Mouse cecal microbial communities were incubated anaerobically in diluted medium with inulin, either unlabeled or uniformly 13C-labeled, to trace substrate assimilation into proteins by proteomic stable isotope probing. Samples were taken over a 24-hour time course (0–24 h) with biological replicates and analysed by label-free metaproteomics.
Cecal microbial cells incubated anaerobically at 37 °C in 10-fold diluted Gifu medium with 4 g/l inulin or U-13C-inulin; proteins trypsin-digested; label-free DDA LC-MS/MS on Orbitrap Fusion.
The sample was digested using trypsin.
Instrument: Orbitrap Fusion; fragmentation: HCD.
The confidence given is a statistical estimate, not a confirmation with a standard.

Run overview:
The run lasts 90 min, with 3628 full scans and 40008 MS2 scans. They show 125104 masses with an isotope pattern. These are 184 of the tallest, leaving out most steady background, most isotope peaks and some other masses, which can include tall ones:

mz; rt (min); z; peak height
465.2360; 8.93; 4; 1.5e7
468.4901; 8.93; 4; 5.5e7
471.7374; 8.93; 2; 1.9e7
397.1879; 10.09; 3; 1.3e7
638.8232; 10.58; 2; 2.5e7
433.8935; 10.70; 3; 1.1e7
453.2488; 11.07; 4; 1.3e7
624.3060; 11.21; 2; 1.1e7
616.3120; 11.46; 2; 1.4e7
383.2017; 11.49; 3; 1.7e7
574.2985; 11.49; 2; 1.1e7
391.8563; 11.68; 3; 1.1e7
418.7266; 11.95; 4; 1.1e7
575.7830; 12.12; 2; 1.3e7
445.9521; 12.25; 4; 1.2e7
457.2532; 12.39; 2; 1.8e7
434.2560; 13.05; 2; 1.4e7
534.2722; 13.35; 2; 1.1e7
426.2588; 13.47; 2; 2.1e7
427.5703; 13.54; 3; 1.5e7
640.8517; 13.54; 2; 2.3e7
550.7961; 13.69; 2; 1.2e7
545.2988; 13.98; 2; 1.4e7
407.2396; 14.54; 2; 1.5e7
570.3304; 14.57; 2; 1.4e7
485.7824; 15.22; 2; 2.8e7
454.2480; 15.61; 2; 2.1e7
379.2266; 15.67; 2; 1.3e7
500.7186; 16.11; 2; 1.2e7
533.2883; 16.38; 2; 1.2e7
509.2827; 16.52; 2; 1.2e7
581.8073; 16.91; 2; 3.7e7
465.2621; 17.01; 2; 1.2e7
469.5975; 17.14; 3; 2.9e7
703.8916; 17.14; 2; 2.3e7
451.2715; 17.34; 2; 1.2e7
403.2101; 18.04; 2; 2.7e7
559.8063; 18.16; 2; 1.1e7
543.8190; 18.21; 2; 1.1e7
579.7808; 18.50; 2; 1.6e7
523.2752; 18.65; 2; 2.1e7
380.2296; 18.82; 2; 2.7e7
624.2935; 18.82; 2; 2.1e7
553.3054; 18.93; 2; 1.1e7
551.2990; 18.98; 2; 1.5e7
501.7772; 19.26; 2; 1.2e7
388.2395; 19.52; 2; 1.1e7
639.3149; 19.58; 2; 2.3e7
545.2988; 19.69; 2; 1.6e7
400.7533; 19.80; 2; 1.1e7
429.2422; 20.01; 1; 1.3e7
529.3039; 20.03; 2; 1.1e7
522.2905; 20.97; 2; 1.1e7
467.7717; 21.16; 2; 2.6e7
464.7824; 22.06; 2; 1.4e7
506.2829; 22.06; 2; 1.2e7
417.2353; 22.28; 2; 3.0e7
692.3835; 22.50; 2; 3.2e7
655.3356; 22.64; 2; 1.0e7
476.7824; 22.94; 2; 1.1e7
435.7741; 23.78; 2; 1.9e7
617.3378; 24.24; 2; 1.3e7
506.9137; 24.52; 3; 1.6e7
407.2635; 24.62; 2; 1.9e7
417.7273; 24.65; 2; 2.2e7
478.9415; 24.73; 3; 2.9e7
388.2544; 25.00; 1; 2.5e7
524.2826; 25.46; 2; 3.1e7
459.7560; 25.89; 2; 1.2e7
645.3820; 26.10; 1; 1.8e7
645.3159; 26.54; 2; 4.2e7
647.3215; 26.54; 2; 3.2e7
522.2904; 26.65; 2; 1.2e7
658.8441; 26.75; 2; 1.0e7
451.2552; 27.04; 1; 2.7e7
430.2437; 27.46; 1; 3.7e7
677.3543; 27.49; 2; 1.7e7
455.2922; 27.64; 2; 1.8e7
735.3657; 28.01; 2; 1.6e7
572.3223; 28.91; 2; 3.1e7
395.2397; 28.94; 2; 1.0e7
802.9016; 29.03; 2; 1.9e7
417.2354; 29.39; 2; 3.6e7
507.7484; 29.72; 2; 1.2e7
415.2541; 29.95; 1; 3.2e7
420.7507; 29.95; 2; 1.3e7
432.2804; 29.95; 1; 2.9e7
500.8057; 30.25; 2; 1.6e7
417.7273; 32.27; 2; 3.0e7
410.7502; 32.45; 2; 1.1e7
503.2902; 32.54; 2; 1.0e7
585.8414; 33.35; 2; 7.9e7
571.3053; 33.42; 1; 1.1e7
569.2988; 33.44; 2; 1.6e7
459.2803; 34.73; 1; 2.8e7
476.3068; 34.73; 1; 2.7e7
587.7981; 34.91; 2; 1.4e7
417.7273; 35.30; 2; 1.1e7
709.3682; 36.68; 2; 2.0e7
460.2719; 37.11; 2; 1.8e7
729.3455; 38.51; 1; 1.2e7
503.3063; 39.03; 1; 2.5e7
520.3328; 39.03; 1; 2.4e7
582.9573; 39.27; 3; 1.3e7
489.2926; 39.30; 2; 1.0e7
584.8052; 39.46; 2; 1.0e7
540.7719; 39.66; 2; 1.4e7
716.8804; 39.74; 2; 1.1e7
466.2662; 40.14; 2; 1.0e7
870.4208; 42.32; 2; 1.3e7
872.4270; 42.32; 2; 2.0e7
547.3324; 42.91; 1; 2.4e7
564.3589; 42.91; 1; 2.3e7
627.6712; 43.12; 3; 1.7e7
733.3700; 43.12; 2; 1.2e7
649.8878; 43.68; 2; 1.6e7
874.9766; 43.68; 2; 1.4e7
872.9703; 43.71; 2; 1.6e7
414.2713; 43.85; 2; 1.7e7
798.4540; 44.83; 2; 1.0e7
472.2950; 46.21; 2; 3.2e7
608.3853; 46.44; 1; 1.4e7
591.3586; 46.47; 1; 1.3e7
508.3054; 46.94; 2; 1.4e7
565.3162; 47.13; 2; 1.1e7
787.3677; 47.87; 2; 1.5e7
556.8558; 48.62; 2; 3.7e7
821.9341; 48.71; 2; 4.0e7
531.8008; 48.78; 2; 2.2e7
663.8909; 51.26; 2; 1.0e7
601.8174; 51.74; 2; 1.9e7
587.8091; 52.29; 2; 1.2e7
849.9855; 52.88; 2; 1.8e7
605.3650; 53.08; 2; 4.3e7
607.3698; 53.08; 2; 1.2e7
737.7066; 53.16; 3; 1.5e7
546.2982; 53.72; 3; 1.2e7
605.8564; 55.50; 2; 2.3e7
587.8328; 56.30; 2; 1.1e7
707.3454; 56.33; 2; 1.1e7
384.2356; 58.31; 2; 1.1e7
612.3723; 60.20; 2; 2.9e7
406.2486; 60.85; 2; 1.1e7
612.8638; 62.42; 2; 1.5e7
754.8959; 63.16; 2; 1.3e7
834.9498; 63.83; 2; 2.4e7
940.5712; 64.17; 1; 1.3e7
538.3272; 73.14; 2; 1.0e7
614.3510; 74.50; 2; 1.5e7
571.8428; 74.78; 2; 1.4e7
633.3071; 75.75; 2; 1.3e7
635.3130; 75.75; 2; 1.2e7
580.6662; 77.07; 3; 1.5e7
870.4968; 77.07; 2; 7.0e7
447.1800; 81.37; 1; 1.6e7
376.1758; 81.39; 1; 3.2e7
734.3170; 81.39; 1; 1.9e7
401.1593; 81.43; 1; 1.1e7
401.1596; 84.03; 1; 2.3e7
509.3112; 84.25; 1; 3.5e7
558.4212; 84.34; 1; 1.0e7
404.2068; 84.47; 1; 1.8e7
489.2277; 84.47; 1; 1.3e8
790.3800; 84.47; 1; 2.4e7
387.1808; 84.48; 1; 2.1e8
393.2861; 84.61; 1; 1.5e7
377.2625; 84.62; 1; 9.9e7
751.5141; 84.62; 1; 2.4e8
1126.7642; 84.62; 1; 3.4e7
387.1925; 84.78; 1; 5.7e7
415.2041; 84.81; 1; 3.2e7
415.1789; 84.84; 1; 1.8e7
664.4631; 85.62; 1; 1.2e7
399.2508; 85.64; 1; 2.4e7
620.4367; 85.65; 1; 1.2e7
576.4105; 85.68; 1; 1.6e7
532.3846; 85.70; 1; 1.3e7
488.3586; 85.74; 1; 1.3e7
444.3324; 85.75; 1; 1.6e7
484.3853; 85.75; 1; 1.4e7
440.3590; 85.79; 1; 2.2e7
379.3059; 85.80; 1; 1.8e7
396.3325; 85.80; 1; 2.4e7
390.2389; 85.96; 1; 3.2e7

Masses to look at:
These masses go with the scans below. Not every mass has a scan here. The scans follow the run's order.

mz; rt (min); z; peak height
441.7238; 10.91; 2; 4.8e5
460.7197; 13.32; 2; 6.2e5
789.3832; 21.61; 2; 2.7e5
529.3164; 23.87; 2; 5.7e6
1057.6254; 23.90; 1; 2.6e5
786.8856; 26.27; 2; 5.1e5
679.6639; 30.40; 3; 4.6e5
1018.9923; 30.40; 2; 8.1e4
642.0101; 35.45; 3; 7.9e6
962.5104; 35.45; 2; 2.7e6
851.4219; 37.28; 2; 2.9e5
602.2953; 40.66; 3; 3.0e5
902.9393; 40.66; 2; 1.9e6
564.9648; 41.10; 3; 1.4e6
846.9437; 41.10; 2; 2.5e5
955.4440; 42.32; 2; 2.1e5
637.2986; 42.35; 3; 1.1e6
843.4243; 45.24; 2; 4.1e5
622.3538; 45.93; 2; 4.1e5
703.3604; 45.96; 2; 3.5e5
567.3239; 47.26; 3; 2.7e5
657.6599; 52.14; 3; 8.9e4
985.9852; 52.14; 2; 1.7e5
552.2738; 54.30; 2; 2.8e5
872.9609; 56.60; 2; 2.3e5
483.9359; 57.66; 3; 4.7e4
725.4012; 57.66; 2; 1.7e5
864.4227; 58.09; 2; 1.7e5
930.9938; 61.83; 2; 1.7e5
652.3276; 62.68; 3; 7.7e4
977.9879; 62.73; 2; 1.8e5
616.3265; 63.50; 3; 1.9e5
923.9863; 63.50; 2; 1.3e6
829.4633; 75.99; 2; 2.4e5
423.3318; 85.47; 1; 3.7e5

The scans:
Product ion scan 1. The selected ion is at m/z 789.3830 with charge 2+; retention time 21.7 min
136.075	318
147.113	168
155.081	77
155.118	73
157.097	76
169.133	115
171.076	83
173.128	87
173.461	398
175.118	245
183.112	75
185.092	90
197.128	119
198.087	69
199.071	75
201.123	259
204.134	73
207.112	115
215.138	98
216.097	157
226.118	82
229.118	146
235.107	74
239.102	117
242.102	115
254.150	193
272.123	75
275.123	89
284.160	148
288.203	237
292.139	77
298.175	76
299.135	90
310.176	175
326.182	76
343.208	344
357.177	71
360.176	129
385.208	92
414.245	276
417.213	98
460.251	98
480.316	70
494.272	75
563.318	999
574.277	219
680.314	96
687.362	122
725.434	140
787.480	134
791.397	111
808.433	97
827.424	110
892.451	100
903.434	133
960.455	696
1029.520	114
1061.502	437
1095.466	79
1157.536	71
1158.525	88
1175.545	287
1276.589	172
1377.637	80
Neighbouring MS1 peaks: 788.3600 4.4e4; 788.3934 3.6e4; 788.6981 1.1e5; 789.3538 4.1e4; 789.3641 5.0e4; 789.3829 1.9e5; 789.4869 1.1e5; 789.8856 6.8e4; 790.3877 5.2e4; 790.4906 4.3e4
Fragment annotation: 175.118 y1+ +R | 343.208 y3+ +PA | 414.245 y4+ +A | 574.277 y5+ +C[Carbamidomethyl] | 687.362 y6+ +L | 903.434 y8+ +DT | 960.455 y9+ +G | 1061.502 y10+ +T | 1175.545 y11+ +N | 1276.589 y12+ +T | 1377.637 y13+ +T | 201.123 b2+ +LS | 326.182 y3-NH3+ | 1157.536 y11-H2O+ | 1158.525 y11-NH3+ | 680.314 y13-H2O++ | 183.112 b2-H2O+ | 284.160 b3-H2O+ | 385.208 b4-H2O+ | 173.128 a2+
Top candidate: LSTTNTGDTLC[Carbamidomethyl]APAR - high, 99%

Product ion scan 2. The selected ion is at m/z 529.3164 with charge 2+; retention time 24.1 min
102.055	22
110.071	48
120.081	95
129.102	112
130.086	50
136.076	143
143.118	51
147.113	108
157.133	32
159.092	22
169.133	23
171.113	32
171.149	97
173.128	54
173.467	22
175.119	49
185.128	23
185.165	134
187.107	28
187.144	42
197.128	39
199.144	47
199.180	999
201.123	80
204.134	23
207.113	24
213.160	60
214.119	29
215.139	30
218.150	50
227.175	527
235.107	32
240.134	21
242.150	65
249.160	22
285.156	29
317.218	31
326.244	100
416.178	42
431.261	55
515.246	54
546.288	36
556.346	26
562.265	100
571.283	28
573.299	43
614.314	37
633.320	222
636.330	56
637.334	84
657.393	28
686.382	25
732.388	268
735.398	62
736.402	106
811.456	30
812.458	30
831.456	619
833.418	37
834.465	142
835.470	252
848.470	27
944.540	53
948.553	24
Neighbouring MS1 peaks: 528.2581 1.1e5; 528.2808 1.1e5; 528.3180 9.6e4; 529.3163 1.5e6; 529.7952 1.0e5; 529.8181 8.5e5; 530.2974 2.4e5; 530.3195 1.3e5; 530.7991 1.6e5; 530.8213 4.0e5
Fragment annotation: 147.113 y1+ +K | 218.150 y2+ +A | 317.218 y3+ +V | 431.261 y4+ +N | 546.288 y5+ +D | 633.320 y6+ +S | 732.388 y7+ +V | 831.456 y8+ +V | 944.540 y9+ +I | 227.175 b2+ +II | 326.244 b3+ +V | 129.102 y1-H2O+ | 130.086 y1-NH3+ | 201.123 y2-NH3+ | 199.180 a2+ | 143.118 internal-VA-CO | 171.113 internal-VA | 171.149 internal-VV-CO | 185.165 internal-IV-CO | 187.107 internal-VS | 199.144 internal-VV | 213.160 internal-IV | 214.119 internal-NV | 285.156 internal-NVA | 416.178 internal-VSDN
Top candidate: IIVVSDNVAK - high, 99%

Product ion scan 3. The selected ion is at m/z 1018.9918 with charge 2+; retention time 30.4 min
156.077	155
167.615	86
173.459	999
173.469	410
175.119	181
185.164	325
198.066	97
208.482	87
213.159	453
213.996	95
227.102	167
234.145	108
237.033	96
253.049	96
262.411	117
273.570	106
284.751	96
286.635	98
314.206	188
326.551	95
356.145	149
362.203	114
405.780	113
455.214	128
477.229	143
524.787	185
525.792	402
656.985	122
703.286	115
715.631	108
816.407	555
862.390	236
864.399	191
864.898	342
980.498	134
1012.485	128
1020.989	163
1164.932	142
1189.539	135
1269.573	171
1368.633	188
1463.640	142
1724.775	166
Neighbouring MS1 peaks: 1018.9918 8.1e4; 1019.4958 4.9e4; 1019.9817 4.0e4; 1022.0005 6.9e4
Fragment annotation: 234.145 y2+ +SK | 362.203 y3+ +Q | 477.229 y4+ +D | 816.407 y7+ +PEI | 1269.573 y11+ | 1368.633 y12+ +V | 862.390 y15++ +PEE | 213.159 b2+ +VL | 314.206 b3+ +T | 185.164 a2+ | 356.145 internal-PEE | 455.214 internal-PEEV
Top candidate: VLTPEEVSDNHPEIDQSK - fairly high, 90%

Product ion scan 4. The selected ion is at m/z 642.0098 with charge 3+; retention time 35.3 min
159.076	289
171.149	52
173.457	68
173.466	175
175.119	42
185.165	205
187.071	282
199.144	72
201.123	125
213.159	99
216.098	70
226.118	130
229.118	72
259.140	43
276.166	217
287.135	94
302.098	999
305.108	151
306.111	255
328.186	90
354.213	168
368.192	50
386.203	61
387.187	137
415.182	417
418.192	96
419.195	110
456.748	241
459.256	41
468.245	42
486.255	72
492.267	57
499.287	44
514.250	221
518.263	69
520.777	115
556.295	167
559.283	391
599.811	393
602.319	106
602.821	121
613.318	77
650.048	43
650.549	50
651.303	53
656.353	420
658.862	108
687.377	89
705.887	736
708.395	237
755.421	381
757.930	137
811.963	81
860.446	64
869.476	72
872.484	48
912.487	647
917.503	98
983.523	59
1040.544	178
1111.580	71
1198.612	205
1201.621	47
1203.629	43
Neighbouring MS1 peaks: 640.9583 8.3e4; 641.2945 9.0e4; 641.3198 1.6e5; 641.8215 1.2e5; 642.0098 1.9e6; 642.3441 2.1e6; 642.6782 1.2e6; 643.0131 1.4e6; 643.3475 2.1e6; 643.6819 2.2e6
Fragment annotation: 175.119 y1+ +R | 276.166 y2+ +T | 559.283 y5+ +PGE | 687.377 y6+ +K | 912.487 y8+ +PQ | 456.748 y8++ | 983.523 y9+ +A | 492.267 y9++ | 1040.544 y10+ +G | 520.777 y10++ | 1111.580 y11+ +A | 556.295 y11++ | 1198.612 y12+ +S | 599.811 y12++ | 656.353 y13++ +I | 705.887 y14++ +V | 755.421 y15++ +V | 811.963 y16++ +L | 869.476 y17++ +D | 187.071 b2+ +DA | 302.098 b3+ +D | 415.182 b4+ +L | 514.250 b5+ +V | 613.318 b6+ +V | 259.140 y2-NH3+ | 708.395 b7-H2O+ | 159.076 a2+ | 387.187 a4+ | 486.255 a5+ | 171.149 internal-VV-CO | 185.165 internal-LV-CO | 199.144 internal-VV | 201.123 internal-IS | 213.159 internal-LV | 216.098 internal-SAG | 226.118 internal-PQ | 229.118 internal-DL | 287.135 internal-SAGA | 328.186 internal-DLV | 354.213 internal-PQK
Top candidate: DADLVVISAGAPQKPGETR - high, 99%

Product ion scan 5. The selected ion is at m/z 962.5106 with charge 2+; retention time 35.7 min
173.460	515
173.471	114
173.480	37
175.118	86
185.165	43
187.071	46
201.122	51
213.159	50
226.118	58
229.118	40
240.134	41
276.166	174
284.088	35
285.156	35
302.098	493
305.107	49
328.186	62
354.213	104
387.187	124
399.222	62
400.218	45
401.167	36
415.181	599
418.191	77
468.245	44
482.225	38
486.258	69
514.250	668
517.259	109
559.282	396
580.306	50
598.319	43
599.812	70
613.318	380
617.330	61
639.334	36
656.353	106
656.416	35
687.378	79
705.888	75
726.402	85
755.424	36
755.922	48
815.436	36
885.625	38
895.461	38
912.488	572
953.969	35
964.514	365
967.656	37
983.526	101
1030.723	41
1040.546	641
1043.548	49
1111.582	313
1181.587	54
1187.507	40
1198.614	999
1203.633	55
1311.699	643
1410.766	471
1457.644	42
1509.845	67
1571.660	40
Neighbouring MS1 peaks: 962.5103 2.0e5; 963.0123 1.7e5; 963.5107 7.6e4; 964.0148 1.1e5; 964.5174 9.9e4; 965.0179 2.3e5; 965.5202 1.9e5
The same neutral mass as scan 4, in a different charge state and at about the same time. The peaks in common include that scan's y9+, y10+, y11+, y12+, y12++, y13++, y14++ and y15++.
Fragment annotation: 175.118 y1+ +R | 276.166 y2+ +T | 559.282 y5+ +PGE | 687.378 y6+ +K | 815.436 y7+ +Q | 912.488 y8+ +P | 983.526 y9+ +A | 1040.546 y10+ +G | 1111.582 y11+ +A | 1198.614 y12+ +S | 599.812 y12++ | 1311.699 y13+ +I | 656.353 y13++ | 1410.766 y14+ +V | 705.888 y14++ | 1509.845 y15+ +V | 755.424 y15++ | 187.071 b2+ +DA | 302.098 b3+ +D | 415.181 b4+ +L | 514.250 b5+ +V | 613.318 b6+ +V | 726.402 b7+ +I | 895.461 y8-NH3+ | 1181.587 y12-NH3+ | 284.088 b3-H2O+ | 387.187 a4+ | 486.258 a5+ | 185.165 internal-LV-CO | 201.122 internal-IS | 213.159 internal-LV | 226.118 internal-PQ | 229.118 internal-DL | 328.186 internal-DLV | 354.213 internal-PQK | 399.222 internal-ADLV | 755.922 y15++ 13C
Top candidate: DADLVVISAGAPQKPGETR - high, 99%

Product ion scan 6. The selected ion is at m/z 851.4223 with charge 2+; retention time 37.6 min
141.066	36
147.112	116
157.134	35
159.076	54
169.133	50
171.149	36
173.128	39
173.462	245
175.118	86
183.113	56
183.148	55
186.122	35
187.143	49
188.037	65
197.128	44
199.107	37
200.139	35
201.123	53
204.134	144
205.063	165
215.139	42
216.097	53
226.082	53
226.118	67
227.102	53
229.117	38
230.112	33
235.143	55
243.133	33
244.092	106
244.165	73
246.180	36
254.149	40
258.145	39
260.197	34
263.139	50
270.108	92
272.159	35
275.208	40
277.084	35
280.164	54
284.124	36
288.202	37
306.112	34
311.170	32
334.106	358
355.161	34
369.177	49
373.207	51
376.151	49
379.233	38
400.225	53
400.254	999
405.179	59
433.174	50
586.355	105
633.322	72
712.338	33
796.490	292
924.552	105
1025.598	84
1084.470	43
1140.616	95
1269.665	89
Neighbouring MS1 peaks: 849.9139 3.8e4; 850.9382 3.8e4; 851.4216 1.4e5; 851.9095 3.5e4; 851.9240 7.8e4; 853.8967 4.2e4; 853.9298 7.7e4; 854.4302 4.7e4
Fragment annotation: 147.112 y1+ +K | 204.134 y2+ +G | 400.254 y4+ +PV | 586.355 y6+ +SV | 796.490 y8+ +PI | 924.552 y10+ +GA | 1025.598 y11+ +T | 1140.616 y12+ +D | 1269.665 y13+ +E | 205.063 b2+ +GM[Oxidation] | 334.106 b3+ +E | 433.174 b4+ +V | 186.122 y2-H2O+ | 141.066 b2-CH4SO+ | 270.108 b3-CH4SO+ | 369.177 b4-CH4SO+ | 306.112 a3+ | 405.179 a4+ | 159.076 internal-TG | 169.133 internal-VP-CO | 173.128 internal-IS-CO | 183.113 internal-IS-H2O | 197.128 internal-VP | 201.123 internal-IS | 226.118 internal-GAP | 229.117 internal-EV | 230.112 internal-TGA | 254.149 internal-PVG | 277.084 internal-M[Oxidation]E | 376.151 internal-M[Oxidation]EV
Top candidate: GM[Oxidation]EVEDTGAPISVPVGK - high, 99%

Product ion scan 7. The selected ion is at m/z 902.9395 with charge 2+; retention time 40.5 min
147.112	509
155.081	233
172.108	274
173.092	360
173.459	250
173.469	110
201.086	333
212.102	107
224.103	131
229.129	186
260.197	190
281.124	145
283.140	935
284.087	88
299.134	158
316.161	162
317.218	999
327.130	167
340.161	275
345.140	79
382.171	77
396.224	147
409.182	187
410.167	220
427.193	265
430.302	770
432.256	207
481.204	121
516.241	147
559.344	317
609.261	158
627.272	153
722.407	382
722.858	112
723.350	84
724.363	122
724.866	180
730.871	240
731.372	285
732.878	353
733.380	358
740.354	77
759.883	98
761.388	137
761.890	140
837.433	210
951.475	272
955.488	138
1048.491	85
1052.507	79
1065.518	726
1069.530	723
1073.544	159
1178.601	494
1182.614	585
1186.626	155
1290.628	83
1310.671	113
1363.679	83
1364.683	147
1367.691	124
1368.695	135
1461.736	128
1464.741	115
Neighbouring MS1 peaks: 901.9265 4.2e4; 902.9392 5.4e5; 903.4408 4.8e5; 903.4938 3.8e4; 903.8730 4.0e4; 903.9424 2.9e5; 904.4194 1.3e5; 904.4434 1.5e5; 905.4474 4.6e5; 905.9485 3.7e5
Fragment annotation: 147.112 y1+ +K | 260.197 y2+ +I | 317.218 y3+ +G | 430.302 y4+ +L | 559.344 y5+ +E | 722.407 y6+ +Y | 837.433 y7+ +D | 951.475 y8+ +N | 1065.518 y9+ +N | 1178.601 y10+ +I | 1363.679 y12+ +GQ | 730.871 y13++ +P | 201.086 b2+ +AE | 345.140 b4+ +SG | 627.272 b7+ +PGQ | 740.354 b8+ +I | 1048.491 y9-NH3+ | 327.130 b4-H2O+ | 481.204 b6-H2O+ | 609.261 b7-H2O+ | 173.092 a2+ | 155.081 internal-GP | 212.102 internal-GPG | 283.140 internal-PGQ | 299.134 internal-SGPG | 340.161 internal-GPGQ | 396.224 internal-PGQI | 731.372 y13++ 13C
Top candidate: AESGPGQINNDYELGIK - high, 99%

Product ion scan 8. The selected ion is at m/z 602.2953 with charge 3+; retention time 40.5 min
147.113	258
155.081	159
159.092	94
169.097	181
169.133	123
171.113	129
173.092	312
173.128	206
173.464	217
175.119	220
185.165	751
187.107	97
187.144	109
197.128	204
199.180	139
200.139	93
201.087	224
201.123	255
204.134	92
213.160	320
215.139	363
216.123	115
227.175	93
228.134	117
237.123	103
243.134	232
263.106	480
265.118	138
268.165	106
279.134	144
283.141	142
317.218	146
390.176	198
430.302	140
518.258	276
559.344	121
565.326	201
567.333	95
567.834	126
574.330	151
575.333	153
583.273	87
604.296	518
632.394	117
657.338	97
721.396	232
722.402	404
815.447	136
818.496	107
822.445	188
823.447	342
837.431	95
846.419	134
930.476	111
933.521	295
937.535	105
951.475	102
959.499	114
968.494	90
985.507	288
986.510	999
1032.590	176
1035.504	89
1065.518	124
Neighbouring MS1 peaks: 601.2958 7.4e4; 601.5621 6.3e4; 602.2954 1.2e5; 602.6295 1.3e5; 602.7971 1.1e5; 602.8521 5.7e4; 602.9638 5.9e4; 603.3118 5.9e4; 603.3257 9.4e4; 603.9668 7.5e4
Same neutral mass as scan 7, in a different charge state and at about the same time. Recurring here: that scan's y1+, y3+, y4+, y5+, y6+, y7+, y8+ and y9+.
Fragment annotation: 147.113 y1+ +K | 317.218 y3+ +GI | 430.302 y4+ +L | 559.344 y5+ +E | 722.402 y6+ +Y | 837.431 y7+ +D | 951.475 y8+ +N | 1065.518 y9+ +N | 201.087 b2+ +AE | 173.092 a2+
Top candidate: AESGPGQINNDYELGIK - high, 98%

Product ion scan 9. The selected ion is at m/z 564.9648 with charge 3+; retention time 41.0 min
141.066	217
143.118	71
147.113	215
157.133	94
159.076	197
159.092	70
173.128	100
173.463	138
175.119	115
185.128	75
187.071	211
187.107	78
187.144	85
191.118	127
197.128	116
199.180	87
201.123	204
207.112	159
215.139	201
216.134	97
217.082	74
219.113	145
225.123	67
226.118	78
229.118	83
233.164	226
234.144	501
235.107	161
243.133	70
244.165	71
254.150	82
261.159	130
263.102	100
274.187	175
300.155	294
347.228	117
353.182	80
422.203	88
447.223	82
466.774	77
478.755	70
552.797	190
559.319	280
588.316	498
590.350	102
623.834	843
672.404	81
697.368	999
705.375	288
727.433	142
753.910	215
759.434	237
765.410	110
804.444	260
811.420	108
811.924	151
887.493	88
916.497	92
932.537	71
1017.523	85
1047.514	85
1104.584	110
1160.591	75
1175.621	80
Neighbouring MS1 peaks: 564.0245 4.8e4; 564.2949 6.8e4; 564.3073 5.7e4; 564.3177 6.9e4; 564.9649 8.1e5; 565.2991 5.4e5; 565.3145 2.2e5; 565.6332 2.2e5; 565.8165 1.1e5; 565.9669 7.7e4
Fragment annotation: 147.113 y1+ +K | 234.144 y2+ +S | 347.228 y3+ +I | 590.350 y6+ +ATA | 705.375 y7+ +D | 804.444 y8+ +V | 932.537 y9+ +K | 466.774 y9++ | 1104.584 y11+ +GD | 552.797 y11++ | 1175.621 y12+ +A | 588.316 y12++ | 623.834 y13++ +A | 697.368 y14++ +F | 753.910 y15++ +I | 811.420 y16++ +D | 187.071 b2+ +AD | 300.155 b3+ +I | 447.223 b4+ +F | 216.134 y2-H2O+ | 201.123 y4-NH3++ | 159.076 a2+ | 157.133 internal-AI-CO | 185.128 internal-AI | 191.118 internal-FA-CO | 219.113 internal-FA | 229.118 internal-DI | 233.164 internal-IF-CO | 261.159 internal-IF | 811.924 y16++ 13C
Top candidate: ADIFAAGDKVDATAISK - high, 99%

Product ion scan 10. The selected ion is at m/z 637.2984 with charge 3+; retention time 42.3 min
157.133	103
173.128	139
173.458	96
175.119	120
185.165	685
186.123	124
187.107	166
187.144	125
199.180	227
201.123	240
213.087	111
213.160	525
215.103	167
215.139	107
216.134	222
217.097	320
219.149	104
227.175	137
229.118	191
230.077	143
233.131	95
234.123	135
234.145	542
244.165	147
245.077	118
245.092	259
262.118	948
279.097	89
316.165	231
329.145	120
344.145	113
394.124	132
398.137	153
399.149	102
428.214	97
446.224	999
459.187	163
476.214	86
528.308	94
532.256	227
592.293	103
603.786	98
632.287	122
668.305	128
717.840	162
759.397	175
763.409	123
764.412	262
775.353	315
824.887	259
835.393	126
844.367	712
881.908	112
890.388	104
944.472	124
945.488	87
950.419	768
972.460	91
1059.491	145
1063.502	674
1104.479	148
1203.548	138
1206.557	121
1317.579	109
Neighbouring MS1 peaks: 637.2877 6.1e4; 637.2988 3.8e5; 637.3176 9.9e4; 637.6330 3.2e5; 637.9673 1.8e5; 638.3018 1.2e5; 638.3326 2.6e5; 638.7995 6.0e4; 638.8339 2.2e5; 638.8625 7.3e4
Fragment annotation: 234.145 y2+ +SK | 446.224 y4+ +PD | 632.287 y6+ +AD | 844.367 y8+ +PD | 972.460 y9+ +K | 1059.491 y10+ +S | 1206.557 y11+ +F | 603.786 y11++ | 668.305 y12++ +E | 717.840 y13++ +V | 775.353 y14++ +D | 824.887 y15++ +V | 881.908 y16++ +N | 262.118 b2+ +FN | 476.214 b4+ +VD | 216.134 y2-H2O+ | 428.214 y4-H2O+ | 215.103 y4-NH3++ | 245.092 b2-NH3+ | 459.187 b4-NH3+ | 234.123 a2+ | 201.123 internal-VE-CO | 213.087 internal-PD | 229.118 internal-VE | 329.145 internal-NVD | 344.145 internal-DVE | 399.149 internal-PDAD
Top candidate: FNVDVEFSKPDADPDSK - high, 99%

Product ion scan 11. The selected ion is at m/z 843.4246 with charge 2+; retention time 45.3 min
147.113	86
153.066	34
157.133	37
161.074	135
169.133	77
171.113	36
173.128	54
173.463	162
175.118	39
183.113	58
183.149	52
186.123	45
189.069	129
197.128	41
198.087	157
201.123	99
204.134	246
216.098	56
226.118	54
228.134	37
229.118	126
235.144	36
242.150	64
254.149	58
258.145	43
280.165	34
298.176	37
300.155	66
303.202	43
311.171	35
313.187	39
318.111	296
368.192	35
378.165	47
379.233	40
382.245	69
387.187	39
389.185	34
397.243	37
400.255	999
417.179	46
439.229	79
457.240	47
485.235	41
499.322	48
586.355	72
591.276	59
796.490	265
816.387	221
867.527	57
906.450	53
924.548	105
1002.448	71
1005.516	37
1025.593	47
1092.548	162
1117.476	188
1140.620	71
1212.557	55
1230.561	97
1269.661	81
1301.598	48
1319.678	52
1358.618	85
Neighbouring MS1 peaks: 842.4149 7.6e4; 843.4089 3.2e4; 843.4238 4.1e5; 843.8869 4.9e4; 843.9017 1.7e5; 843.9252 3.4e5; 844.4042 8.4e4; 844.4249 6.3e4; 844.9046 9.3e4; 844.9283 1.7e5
Compared with scan 6, this peptide measures about 16.00 Da lighter. Recurring here: scan 6's y2+, y4+, y6+, y8+, y10+, y11+, y12+ and y13+. Shifted by that mass: scan 6's b2+ to 189.069, b3+ to 318.111, b4+ to 417.179.
Fragment annotation: 147.113 y1+ +K | 204.134 y2+ +G | 303.202 y3+ +V | 400.255 y4+ +P | 499.322 y5+ +V | 586.355 y6+ +S | 796.490 y8+ +PI | 867.527 y9+ +A | 924.548 y10+ +G | 1025.593 y11+ +T | 1140.620 y12+ +D | 1269.661 y13+ +E | 189.069 b2+ +GM | 318.111 b3+ +E | 417.179 b4+ +V | 186.123 y2-H2O+ | 382.245 y4-H2O+ | 161.074 a2+ | 389.185 a4+ | 169.133 internal-VP-CO | 173.128 internal-IS-CO | 183.113 internal-IS-H2O | 197.128 internal-VP | 201.123 internal-IS | 226.118 internal-GAP | 229.118 internal-EV | 254.149 internal-PVG | 280.165 internal-PIS-H2O | 298.176 internal-PIS | 397.243 internal-PISV
Top candidate: GMEVEDTGAPISVPVGK - high, 99%

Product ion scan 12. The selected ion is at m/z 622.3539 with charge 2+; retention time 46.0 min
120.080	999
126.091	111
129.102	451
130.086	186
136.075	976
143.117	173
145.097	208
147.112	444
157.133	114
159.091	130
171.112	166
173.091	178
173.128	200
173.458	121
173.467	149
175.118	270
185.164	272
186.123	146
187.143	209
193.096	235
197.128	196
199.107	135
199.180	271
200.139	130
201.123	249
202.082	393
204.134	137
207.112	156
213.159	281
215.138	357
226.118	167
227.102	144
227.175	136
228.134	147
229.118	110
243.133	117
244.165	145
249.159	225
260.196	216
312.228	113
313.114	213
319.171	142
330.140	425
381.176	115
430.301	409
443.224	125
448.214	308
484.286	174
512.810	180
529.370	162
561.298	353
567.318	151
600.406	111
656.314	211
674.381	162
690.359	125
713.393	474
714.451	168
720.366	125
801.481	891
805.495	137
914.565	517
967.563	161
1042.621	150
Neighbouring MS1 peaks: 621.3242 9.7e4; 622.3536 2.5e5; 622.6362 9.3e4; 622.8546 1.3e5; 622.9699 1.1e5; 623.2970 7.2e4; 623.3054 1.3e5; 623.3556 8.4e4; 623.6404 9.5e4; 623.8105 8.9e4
Fragment annotation: 147.112 y1+ +K | 260.196 y2+ +L | 430.301 y4+ +GL | 529.370 y5+ +V | 600.406 y6+ +A | 714.451 y7+ +N | 801.481 y8+ +S | 914.565 y9+ +L | 1042.621 y10+ +Q | 202.082 b2+ +SN | 330.140 b3+ +Q | 443.224 b4+ +L | 129.102 y1-H2O+ | 130.086 y1-NH3+ | 512.810 y10-H2O++ | 313.114 b3-NH3+ | 228.134 internal-AVG
Top candidate: SNQLSNAVGLLK - high, 99%

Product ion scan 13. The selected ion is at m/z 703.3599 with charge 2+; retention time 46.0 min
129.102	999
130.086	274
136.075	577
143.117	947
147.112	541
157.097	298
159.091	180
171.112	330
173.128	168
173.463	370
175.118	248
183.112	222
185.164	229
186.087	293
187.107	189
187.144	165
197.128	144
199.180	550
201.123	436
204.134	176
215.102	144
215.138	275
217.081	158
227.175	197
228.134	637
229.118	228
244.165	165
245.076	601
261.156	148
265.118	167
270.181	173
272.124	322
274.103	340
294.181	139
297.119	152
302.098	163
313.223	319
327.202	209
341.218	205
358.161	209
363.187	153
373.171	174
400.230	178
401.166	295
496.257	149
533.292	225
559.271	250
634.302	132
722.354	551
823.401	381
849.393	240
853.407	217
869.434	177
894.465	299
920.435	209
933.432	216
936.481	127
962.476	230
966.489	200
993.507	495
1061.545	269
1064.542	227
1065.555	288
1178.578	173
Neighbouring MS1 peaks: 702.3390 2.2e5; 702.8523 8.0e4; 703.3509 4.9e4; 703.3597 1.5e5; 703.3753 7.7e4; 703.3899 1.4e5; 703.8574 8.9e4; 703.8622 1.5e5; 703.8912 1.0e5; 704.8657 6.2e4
Fragment annotation: 147.112 y1+ +K | 294.181 y2+ +F | 496.257 y4+ +MA | 722.354 y6+ +PE | 823.401 y7+ +T | 936.481 y8+ +L | 993.507 y9+ +G | 1064.542 y10+ +A | 1178.578 y11+ +N | 157.097 b2+ +GV | 228.134 b3+ +A | 130.086 y1-NH3+ | 129.102 a2+ | 1065.555 y10+ 13C
Top candidate: GVANAGLTPEMAFK - high, 99%

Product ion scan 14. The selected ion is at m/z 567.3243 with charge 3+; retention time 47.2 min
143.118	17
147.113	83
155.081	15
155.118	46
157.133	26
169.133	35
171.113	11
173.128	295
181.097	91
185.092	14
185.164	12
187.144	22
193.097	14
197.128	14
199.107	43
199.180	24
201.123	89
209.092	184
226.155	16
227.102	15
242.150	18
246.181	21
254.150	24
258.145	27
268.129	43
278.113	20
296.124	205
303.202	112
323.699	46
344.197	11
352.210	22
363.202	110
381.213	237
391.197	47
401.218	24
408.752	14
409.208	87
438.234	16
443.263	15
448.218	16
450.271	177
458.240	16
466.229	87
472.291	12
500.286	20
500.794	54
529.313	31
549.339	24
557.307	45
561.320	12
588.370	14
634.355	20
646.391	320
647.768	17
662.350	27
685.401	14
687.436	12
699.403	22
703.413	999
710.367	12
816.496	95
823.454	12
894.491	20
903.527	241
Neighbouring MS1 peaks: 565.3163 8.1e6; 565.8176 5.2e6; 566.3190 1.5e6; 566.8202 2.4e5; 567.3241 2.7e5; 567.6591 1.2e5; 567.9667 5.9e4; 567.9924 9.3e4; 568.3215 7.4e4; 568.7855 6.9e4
Fragment annotation: 147.113 y1+ +K | 246.181 y2+ +V | 303.202 y3+ +G | 450.271 y4+ +F | 549.339 y5+ +V | 646.391 y6+ +P | 323.699 y6++ | 703.413 y7+ +G | 352.210 y7++ | 816.496 y8+ +L | 408.752 y8++ | 903.527 y9+ +S | 500.794 y10++ +P | 443.263 y9-H2O++ | 634.355 y12-H2O++ | 561.320 parent-H2O+++ | 143.118 internal-VA-CO | 155.081 internal-GP | 169.133 internal-PV-CO | 171.113 internal-VA | 173.128 internal-SL-CO | 185.092 internal-PS | 197.128 internal-PV | 199.107 internal-EP-CO | 201.123 internal-SL | 209.092 internal-EP-H2O | 227.102 internal-EP | 254.150 internal-GPV | 258.145 internal-SLG | 344.197 internal-PVF | 401.218 internal-GPVF | 500.286 internal-PVFGV
Top candidate: MVALREPSLGPVFGVK - high, 99%

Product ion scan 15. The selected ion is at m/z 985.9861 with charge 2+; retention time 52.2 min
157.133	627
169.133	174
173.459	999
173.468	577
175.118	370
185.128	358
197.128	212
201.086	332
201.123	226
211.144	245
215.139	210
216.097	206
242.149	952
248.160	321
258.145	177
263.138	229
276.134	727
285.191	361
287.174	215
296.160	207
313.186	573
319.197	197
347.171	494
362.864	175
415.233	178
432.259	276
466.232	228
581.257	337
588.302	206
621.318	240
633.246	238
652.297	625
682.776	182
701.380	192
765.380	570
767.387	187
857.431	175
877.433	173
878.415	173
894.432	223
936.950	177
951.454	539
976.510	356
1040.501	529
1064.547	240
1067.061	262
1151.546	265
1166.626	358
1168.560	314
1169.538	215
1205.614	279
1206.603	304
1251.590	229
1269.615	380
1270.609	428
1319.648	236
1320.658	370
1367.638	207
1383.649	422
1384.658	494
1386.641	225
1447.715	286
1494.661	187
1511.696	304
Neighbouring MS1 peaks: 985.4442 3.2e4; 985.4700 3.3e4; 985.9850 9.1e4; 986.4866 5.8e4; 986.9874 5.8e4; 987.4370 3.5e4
Fragment annotation: 248.160 y2+ +TK | 319.197 y3+ +A | 466.232 y4+ +M[Oxidation] | 581.257 y5+ +D | 652.297 y6+ +A | 765.380 y7+ +L | 1040.501 y9+ +FQ | 1168.560 y10+ +Q | 1269.615 y11+ +T | 1383.649 y12+ +N | 1511.696 y13+ +Q | 185.128 b2+ +AI | 242.149 b3+ +G | 313.186 b4+ +A | 588.302 y6-CH4SO+ | 701.380 y7-CH4SO+ | 976.510 y9-CH4SO+ | 1151.546 y10-NH3+ | 1205.614 y11-CH4SO+ | 1251.590 y11-H2O+ | 1319.648 y12-CH4SO+ | 1447.715 y13-CH4SO+ | 157.133 a2+ | 285.191 a4+ | 276.134 internal-GAF | 347.171 internal-AFQ | 1270.609 y11+ 13C | 1320.658 y12-CH4SO+ 13C | 1384.658 y12+ 13C
Top candidate: AIGAFQNTQFQLADM[Oxidation]ATK - high, 99%

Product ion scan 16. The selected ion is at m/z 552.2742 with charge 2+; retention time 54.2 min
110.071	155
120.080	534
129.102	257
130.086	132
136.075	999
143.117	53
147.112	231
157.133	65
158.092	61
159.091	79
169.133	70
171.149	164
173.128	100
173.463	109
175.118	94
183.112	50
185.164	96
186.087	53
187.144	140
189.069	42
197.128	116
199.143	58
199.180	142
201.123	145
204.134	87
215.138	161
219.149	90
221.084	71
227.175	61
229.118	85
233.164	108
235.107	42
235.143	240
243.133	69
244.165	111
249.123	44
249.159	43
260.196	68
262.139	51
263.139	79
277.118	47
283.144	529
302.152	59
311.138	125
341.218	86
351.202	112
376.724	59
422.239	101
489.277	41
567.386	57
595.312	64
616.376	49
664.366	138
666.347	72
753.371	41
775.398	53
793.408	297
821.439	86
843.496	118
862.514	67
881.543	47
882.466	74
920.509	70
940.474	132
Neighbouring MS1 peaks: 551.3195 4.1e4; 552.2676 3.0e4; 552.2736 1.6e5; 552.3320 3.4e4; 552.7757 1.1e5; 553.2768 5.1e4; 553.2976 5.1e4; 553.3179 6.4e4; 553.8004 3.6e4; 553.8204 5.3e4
Fragment annotation: 147.112 y1+ +K | 204.134 y2+ +G | 351.202 y3+ +F | 422.239 y4+ +A | 664.366 y6+ +LE | 793.408 y7+ +E | 940.474 y8+ +F | 311.138 b2+ +YF | 129.102 y1-H2O+ | 130.086 y1-NH3+ | 775.398 y7-H2O+ | 283.144 a2+ | 215.138 internal-EL-CO | 243.133 internal-EL | 249.123 internal-FE-CO | 277.118 internal-FE | 120.080 imm(F) | 136.075 imm(Y)
Top candidate: YFELEAFGK - high, 99%

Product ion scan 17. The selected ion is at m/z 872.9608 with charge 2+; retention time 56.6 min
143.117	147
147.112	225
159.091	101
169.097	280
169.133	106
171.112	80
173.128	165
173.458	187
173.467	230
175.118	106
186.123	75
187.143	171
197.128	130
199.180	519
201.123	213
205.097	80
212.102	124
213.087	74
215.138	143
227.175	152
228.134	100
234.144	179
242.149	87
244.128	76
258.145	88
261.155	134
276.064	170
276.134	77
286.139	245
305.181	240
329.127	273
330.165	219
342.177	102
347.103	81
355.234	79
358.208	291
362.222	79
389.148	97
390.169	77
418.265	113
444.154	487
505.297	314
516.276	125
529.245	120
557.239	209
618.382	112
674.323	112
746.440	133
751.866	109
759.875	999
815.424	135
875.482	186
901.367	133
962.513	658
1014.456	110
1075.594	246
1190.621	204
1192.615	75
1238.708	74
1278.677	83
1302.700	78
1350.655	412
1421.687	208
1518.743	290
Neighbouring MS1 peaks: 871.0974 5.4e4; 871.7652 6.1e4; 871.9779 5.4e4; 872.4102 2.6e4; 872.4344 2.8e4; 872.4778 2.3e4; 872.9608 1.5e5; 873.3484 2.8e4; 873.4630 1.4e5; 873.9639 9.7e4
Fragment annotation: 147.112 y1+ +K | 234.144 y2+ +S | 305.181 y3+ +A | 418.265 y4+ +L | 505.297 y5+ +S | 618.382 y6+ +I | 746.440 y7+ +Q | 875.482 y8+ +E | 962.513 y9+ +S | 1075.594 y10+ +I | 1190.621 y11+ +D | 1350.655 y12+ +C[Carbamidomethyl] | 1421.687 y13+ +A | 1518.743 y14+ +P | 759.875 y14++ | 227.175 b2+ +LI | 199.180 a2+ | 169.097 internal-PA | 173.128 internal-IS-CO | 201.123 internal-IS | 242.149 internal-QI | 276.064 internal-C[Carbamidomethyl]D | 329.127 internal-PAC[Carbamidomethyl] | 330.165 internal-ISE | 347.103 internal-AC[Carbamidomethyl]D | 389.148 internal-C[Carbamidomethyl]DI | 444.154 internal-PAC[Carbamidomethyl]D | 557.239 internal-PAC[Carbamidomethyl]DI
Top candidate: LIPAC[Carbamidomethyl]DISEQISLASK - medium, 75%; or LIPAC[Carbamidomethyl]DLSEQISLASK - very low, 25%

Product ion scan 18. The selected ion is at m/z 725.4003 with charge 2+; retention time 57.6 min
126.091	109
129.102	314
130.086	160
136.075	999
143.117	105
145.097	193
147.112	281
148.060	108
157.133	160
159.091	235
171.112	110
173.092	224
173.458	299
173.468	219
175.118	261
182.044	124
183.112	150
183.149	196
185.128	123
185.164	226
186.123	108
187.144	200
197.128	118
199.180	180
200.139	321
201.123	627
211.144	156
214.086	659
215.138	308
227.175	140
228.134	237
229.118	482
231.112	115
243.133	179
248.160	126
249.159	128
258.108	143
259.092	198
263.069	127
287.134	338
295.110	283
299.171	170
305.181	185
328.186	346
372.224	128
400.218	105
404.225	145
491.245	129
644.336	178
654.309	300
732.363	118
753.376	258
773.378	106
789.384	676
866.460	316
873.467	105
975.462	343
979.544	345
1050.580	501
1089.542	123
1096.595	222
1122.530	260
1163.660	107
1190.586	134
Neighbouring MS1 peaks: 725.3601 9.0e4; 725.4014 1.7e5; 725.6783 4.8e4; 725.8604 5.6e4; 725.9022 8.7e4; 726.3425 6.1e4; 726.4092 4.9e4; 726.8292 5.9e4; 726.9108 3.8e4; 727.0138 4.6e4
Fragment annotation: 147.112 y1+ +K | 248.160 y2+ +T | 305.181 y3+ +G | 491.245 y5+ +AD | 654.309 y6+ +Y | 753.376 y7+ +V | 866.460 y8+ +L | 979.544 y9+ +L | 1050.580 y10+ +A | 1163.660 y11+ +I | 173.092 b2+ +TA | 287.134 b3+ +N | 400.218 b4+ +I | 129.102 y1-H2O+ | 130.086 y1-NH3+ | 145.097 a2+ | 372.224 a4+ | 299.171 internal-ANI | 136.075 imm(Y)
Top candidate: TANIALLVYADGTK - high, 99%

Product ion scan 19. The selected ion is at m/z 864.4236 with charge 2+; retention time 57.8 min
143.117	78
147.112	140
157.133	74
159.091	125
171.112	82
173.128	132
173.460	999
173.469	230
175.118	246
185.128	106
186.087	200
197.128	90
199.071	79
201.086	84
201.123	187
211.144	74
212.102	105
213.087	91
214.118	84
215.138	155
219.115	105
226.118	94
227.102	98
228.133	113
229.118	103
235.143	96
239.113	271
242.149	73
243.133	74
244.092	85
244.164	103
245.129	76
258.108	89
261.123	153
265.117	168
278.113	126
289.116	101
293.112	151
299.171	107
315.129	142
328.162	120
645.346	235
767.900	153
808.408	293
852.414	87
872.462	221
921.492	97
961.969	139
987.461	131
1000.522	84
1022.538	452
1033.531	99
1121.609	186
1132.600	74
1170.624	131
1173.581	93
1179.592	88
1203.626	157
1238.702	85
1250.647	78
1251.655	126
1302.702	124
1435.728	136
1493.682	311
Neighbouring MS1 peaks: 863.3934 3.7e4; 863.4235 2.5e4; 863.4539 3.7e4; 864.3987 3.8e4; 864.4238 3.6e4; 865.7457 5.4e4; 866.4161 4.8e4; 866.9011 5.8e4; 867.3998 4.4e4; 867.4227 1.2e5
Fragment annotation: 175.118 y1+ +R | 645.346 y5+ | 808.408 y6+ +Y | 921.492 y7+ +L | 1022.538 y8+ +T | 1121.609 y9+ +V | 1250.647 y10+ +E | 1435.728 y12+ +GQ | 293.112 b2+ +YE | 265.117 a2+ | 315.129 internal-EGQ | 159.091 imm(W)
Top candidate: YEGQEVTLYGWVQR - high, 99%

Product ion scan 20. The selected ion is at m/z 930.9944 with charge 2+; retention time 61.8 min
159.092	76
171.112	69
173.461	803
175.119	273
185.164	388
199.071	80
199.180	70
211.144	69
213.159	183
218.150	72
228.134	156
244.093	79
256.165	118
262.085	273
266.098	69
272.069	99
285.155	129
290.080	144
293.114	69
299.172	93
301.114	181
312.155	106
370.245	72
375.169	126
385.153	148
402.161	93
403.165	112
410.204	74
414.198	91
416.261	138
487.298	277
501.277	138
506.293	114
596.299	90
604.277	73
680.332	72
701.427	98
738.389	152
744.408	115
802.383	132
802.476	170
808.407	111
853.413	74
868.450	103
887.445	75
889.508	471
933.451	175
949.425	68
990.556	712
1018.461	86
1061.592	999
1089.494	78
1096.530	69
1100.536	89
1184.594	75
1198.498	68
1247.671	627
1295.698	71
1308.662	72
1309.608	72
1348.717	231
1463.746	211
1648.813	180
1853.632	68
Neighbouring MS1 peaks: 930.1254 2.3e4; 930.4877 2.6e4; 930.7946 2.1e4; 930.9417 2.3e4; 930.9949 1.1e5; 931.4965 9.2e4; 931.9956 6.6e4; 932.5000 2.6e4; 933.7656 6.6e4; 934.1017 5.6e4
Fragment annotation: none made
Top candidate: no reliable match

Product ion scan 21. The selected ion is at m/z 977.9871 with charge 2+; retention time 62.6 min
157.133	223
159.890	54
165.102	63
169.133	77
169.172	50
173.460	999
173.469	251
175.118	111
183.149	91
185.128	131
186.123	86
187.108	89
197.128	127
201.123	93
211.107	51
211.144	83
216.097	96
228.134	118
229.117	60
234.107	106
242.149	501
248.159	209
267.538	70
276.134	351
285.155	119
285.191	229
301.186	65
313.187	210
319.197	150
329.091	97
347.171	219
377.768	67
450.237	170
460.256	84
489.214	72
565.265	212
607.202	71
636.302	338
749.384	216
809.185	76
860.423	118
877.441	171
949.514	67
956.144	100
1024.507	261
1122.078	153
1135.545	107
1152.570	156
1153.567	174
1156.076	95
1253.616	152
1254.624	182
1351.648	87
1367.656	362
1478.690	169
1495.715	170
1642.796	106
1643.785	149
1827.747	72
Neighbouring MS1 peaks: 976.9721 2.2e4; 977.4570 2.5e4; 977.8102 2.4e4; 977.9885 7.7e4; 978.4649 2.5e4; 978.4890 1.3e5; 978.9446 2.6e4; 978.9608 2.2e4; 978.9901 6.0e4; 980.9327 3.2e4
Relative to scan 15, the neutral mass is about 16.00 Da lighter. Recurring here: that scan's b2+, b3+, b4+, y2+ and y3+. Moved by the same mass: scan 15's y4+ to 450.237, y5+ to 565.265, y6+ to 636.302, y7+ to 749.384, y9+ to 1024.507.
Fragment annotation: 248.159 y2+ +TK | 319.197 y3+ +A | 450.237 y4+ +M | 565.265 y5+ +D | 636.302 y6+ +A | 749.384 y7+ +L | 877.441 y8+ +Q | 1024.507 y9+ +F | 1152.570 y10+ +Q | 1253.616 y11+ +T | 1367.656 y12+ +N | 1495.715 y13+ +Q | 1642.796 y14+ +F | 185.128 b2+ +AI | 242.149 b3+ +G | 313.187 b4+ +A | 460.256 b5+ +F | 301.186 y3-H2O+ | 860.423 y8-NH3+ | 1135.545 y10-NH3+ | 1478.690 y13-NH3+ | 157.133 a2+ | 285.191 a4+ | 216.097 internal-NT | 276.134 internal-FQ | 347.171 internal-AFQ | 1153.567 y10+ 13C | 1254.624 y11+ 13C
Top candidate: AIGAFQNTQFQLADMATK - high, 99%

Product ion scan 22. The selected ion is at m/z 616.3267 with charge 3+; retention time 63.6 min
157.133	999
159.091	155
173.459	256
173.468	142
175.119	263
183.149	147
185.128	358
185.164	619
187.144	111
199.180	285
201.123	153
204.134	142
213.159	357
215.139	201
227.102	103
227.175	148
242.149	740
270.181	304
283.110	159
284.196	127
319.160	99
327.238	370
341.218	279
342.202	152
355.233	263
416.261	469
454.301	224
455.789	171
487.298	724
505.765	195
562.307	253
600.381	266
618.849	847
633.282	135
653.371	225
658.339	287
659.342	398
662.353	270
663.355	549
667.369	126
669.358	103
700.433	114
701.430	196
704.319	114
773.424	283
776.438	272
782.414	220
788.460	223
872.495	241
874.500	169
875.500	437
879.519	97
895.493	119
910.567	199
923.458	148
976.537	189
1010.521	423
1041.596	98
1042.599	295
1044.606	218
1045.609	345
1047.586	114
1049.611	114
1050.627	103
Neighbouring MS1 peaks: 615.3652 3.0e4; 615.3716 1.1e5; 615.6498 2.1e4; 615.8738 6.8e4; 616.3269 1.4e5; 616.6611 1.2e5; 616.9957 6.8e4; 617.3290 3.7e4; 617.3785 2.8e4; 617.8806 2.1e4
Fragment annotation: 175.119 y1+ +R | 416.261 y4+ +GAL | 487.298 y5+ +A | 600.381 y6+ +I | 701.430 y7+ +T | 788.460 y8+ +S | 875.500 y9+ +S | 976.537 y10+ +T | 1047.586 y11+ +A | 213.159 b2+ +VL | 270.181 b3+ +G | 659.342 y13-NH3++ | 185.164 a2+ | 242.149 internal-IAG | 159.091 imm(W)
Top candidate: VLGGADTWATSSTIAGALR - high, 99%

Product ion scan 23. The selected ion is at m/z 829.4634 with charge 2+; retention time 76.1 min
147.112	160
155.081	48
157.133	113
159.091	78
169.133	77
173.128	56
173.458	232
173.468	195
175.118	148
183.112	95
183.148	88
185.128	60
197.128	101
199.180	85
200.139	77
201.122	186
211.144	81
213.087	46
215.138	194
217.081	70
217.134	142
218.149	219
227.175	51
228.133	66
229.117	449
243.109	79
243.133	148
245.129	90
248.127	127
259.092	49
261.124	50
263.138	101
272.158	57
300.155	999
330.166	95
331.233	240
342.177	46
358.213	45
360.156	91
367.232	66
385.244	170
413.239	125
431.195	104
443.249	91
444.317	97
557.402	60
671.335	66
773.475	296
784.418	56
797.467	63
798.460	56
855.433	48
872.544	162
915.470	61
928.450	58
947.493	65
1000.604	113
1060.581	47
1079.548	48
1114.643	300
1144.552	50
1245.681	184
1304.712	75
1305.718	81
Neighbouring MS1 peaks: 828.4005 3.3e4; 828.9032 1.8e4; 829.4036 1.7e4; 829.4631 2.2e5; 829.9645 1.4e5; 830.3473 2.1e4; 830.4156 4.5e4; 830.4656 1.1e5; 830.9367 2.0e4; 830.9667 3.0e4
Fragment annotation: 147.112 y1+ +K | 218.149 y2+ +A | 331.233 y3+ +I | 444.317 y4+ +I | 557.402 y5+ +L | 773.475 y7+ +SE | 872.544 y8+ +V | 1000.604 y9+ +Q | 1114.643 y10+ +N | 1245.681 y11+ +M | 229.117 b2+ +LD | 300.155 b3+ +A | 413.239 b4+ +L | 200.139 y2-H2O+ | 201.122 a2+ | 272.158 a3+ | 385.244 a4+ | 157.133 internal-AL-CO | 185.128 internal-AL | 199.180 internal-LI-CO | 215.138 internal-EL-CO | 217.081 internal-SE | 227.175 internal-LI | 228.133 internal-QV | 243.109 internal-NQ | 243.133 internal-EL | 330.166 internal-SEL | 342.177 internal-NQV | 431.195 internal-DALM | 443.249 internal-SELI
Top candidate: LDALMNQVSELIIAK - high, 99%

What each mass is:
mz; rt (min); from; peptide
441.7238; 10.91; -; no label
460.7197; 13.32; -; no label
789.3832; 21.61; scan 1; LSTTNTGDTLC[Carbamidomethyl]APAR
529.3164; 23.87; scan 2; IIVVSDNVAK
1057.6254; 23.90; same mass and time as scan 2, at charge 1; IIVVSDNVAK
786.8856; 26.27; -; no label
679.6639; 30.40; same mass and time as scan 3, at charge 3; VLTPEEVSDNHPEIDQSK
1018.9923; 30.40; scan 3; VLTPEEVSDNHPEIDQSK
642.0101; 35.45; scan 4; DADLVVISAGAPQKPGETR
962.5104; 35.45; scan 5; DADLVVISAGAPQKPGETR
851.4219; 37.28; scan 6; GM[Oxidation]EVEDTGAPISVPVGK
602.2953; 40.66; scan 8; AESGPGQINNDYELGIK
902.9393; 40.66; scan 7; AESGPGQINNDYELGIK
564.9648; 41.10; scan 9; ADIFAAGDKVDATAISK
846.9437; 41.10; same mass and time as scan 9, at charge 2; ADIFAAGDKVDATAISK
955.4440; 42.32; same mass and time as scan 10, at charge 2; FNVDVEFSKPDADPDSK
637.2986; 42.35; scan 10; FNVDVEFSKPDADPDSK
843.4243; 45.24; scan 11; GMEVEDTGAPISVPVGK
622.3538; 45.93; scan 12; SNQLSNAVGLLK
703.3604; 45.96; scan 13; GVANAGLTPEMAFK
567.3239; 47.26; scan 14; MVALREPSLGPVFGVK
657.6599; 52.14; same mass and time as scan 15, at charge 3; AIGAFQNTQFQLADM[Oxidation]ATK
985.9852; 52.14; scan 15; AIGAFQNTQFQLADM[Oxidation]ATK
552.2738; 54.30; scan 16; YFELEAFGK
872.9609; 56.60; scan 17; LIPAC[Carbamidomethyl]DISEQISLASK (I or L uncertain)
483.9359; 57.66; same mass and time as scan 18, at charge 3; TANIALLVYADGTK
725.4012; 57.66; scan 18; TANIALLVYADGTK
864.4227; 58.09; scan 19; YEGQEVTLYGWVQR
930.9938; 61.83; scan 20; no label
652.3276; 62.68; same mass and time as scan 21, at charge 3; AIGAFQNTQFQLADMATK
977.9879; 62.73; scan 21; AIGAFQNTQFQLADMATK
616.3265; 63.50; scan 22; VLGGADTWATSSTIAGALR
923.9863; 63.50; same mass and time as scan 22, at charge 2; VLGGADTWATSSTIAGALR
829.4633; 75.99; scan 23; LDALMNQVSELIIAK
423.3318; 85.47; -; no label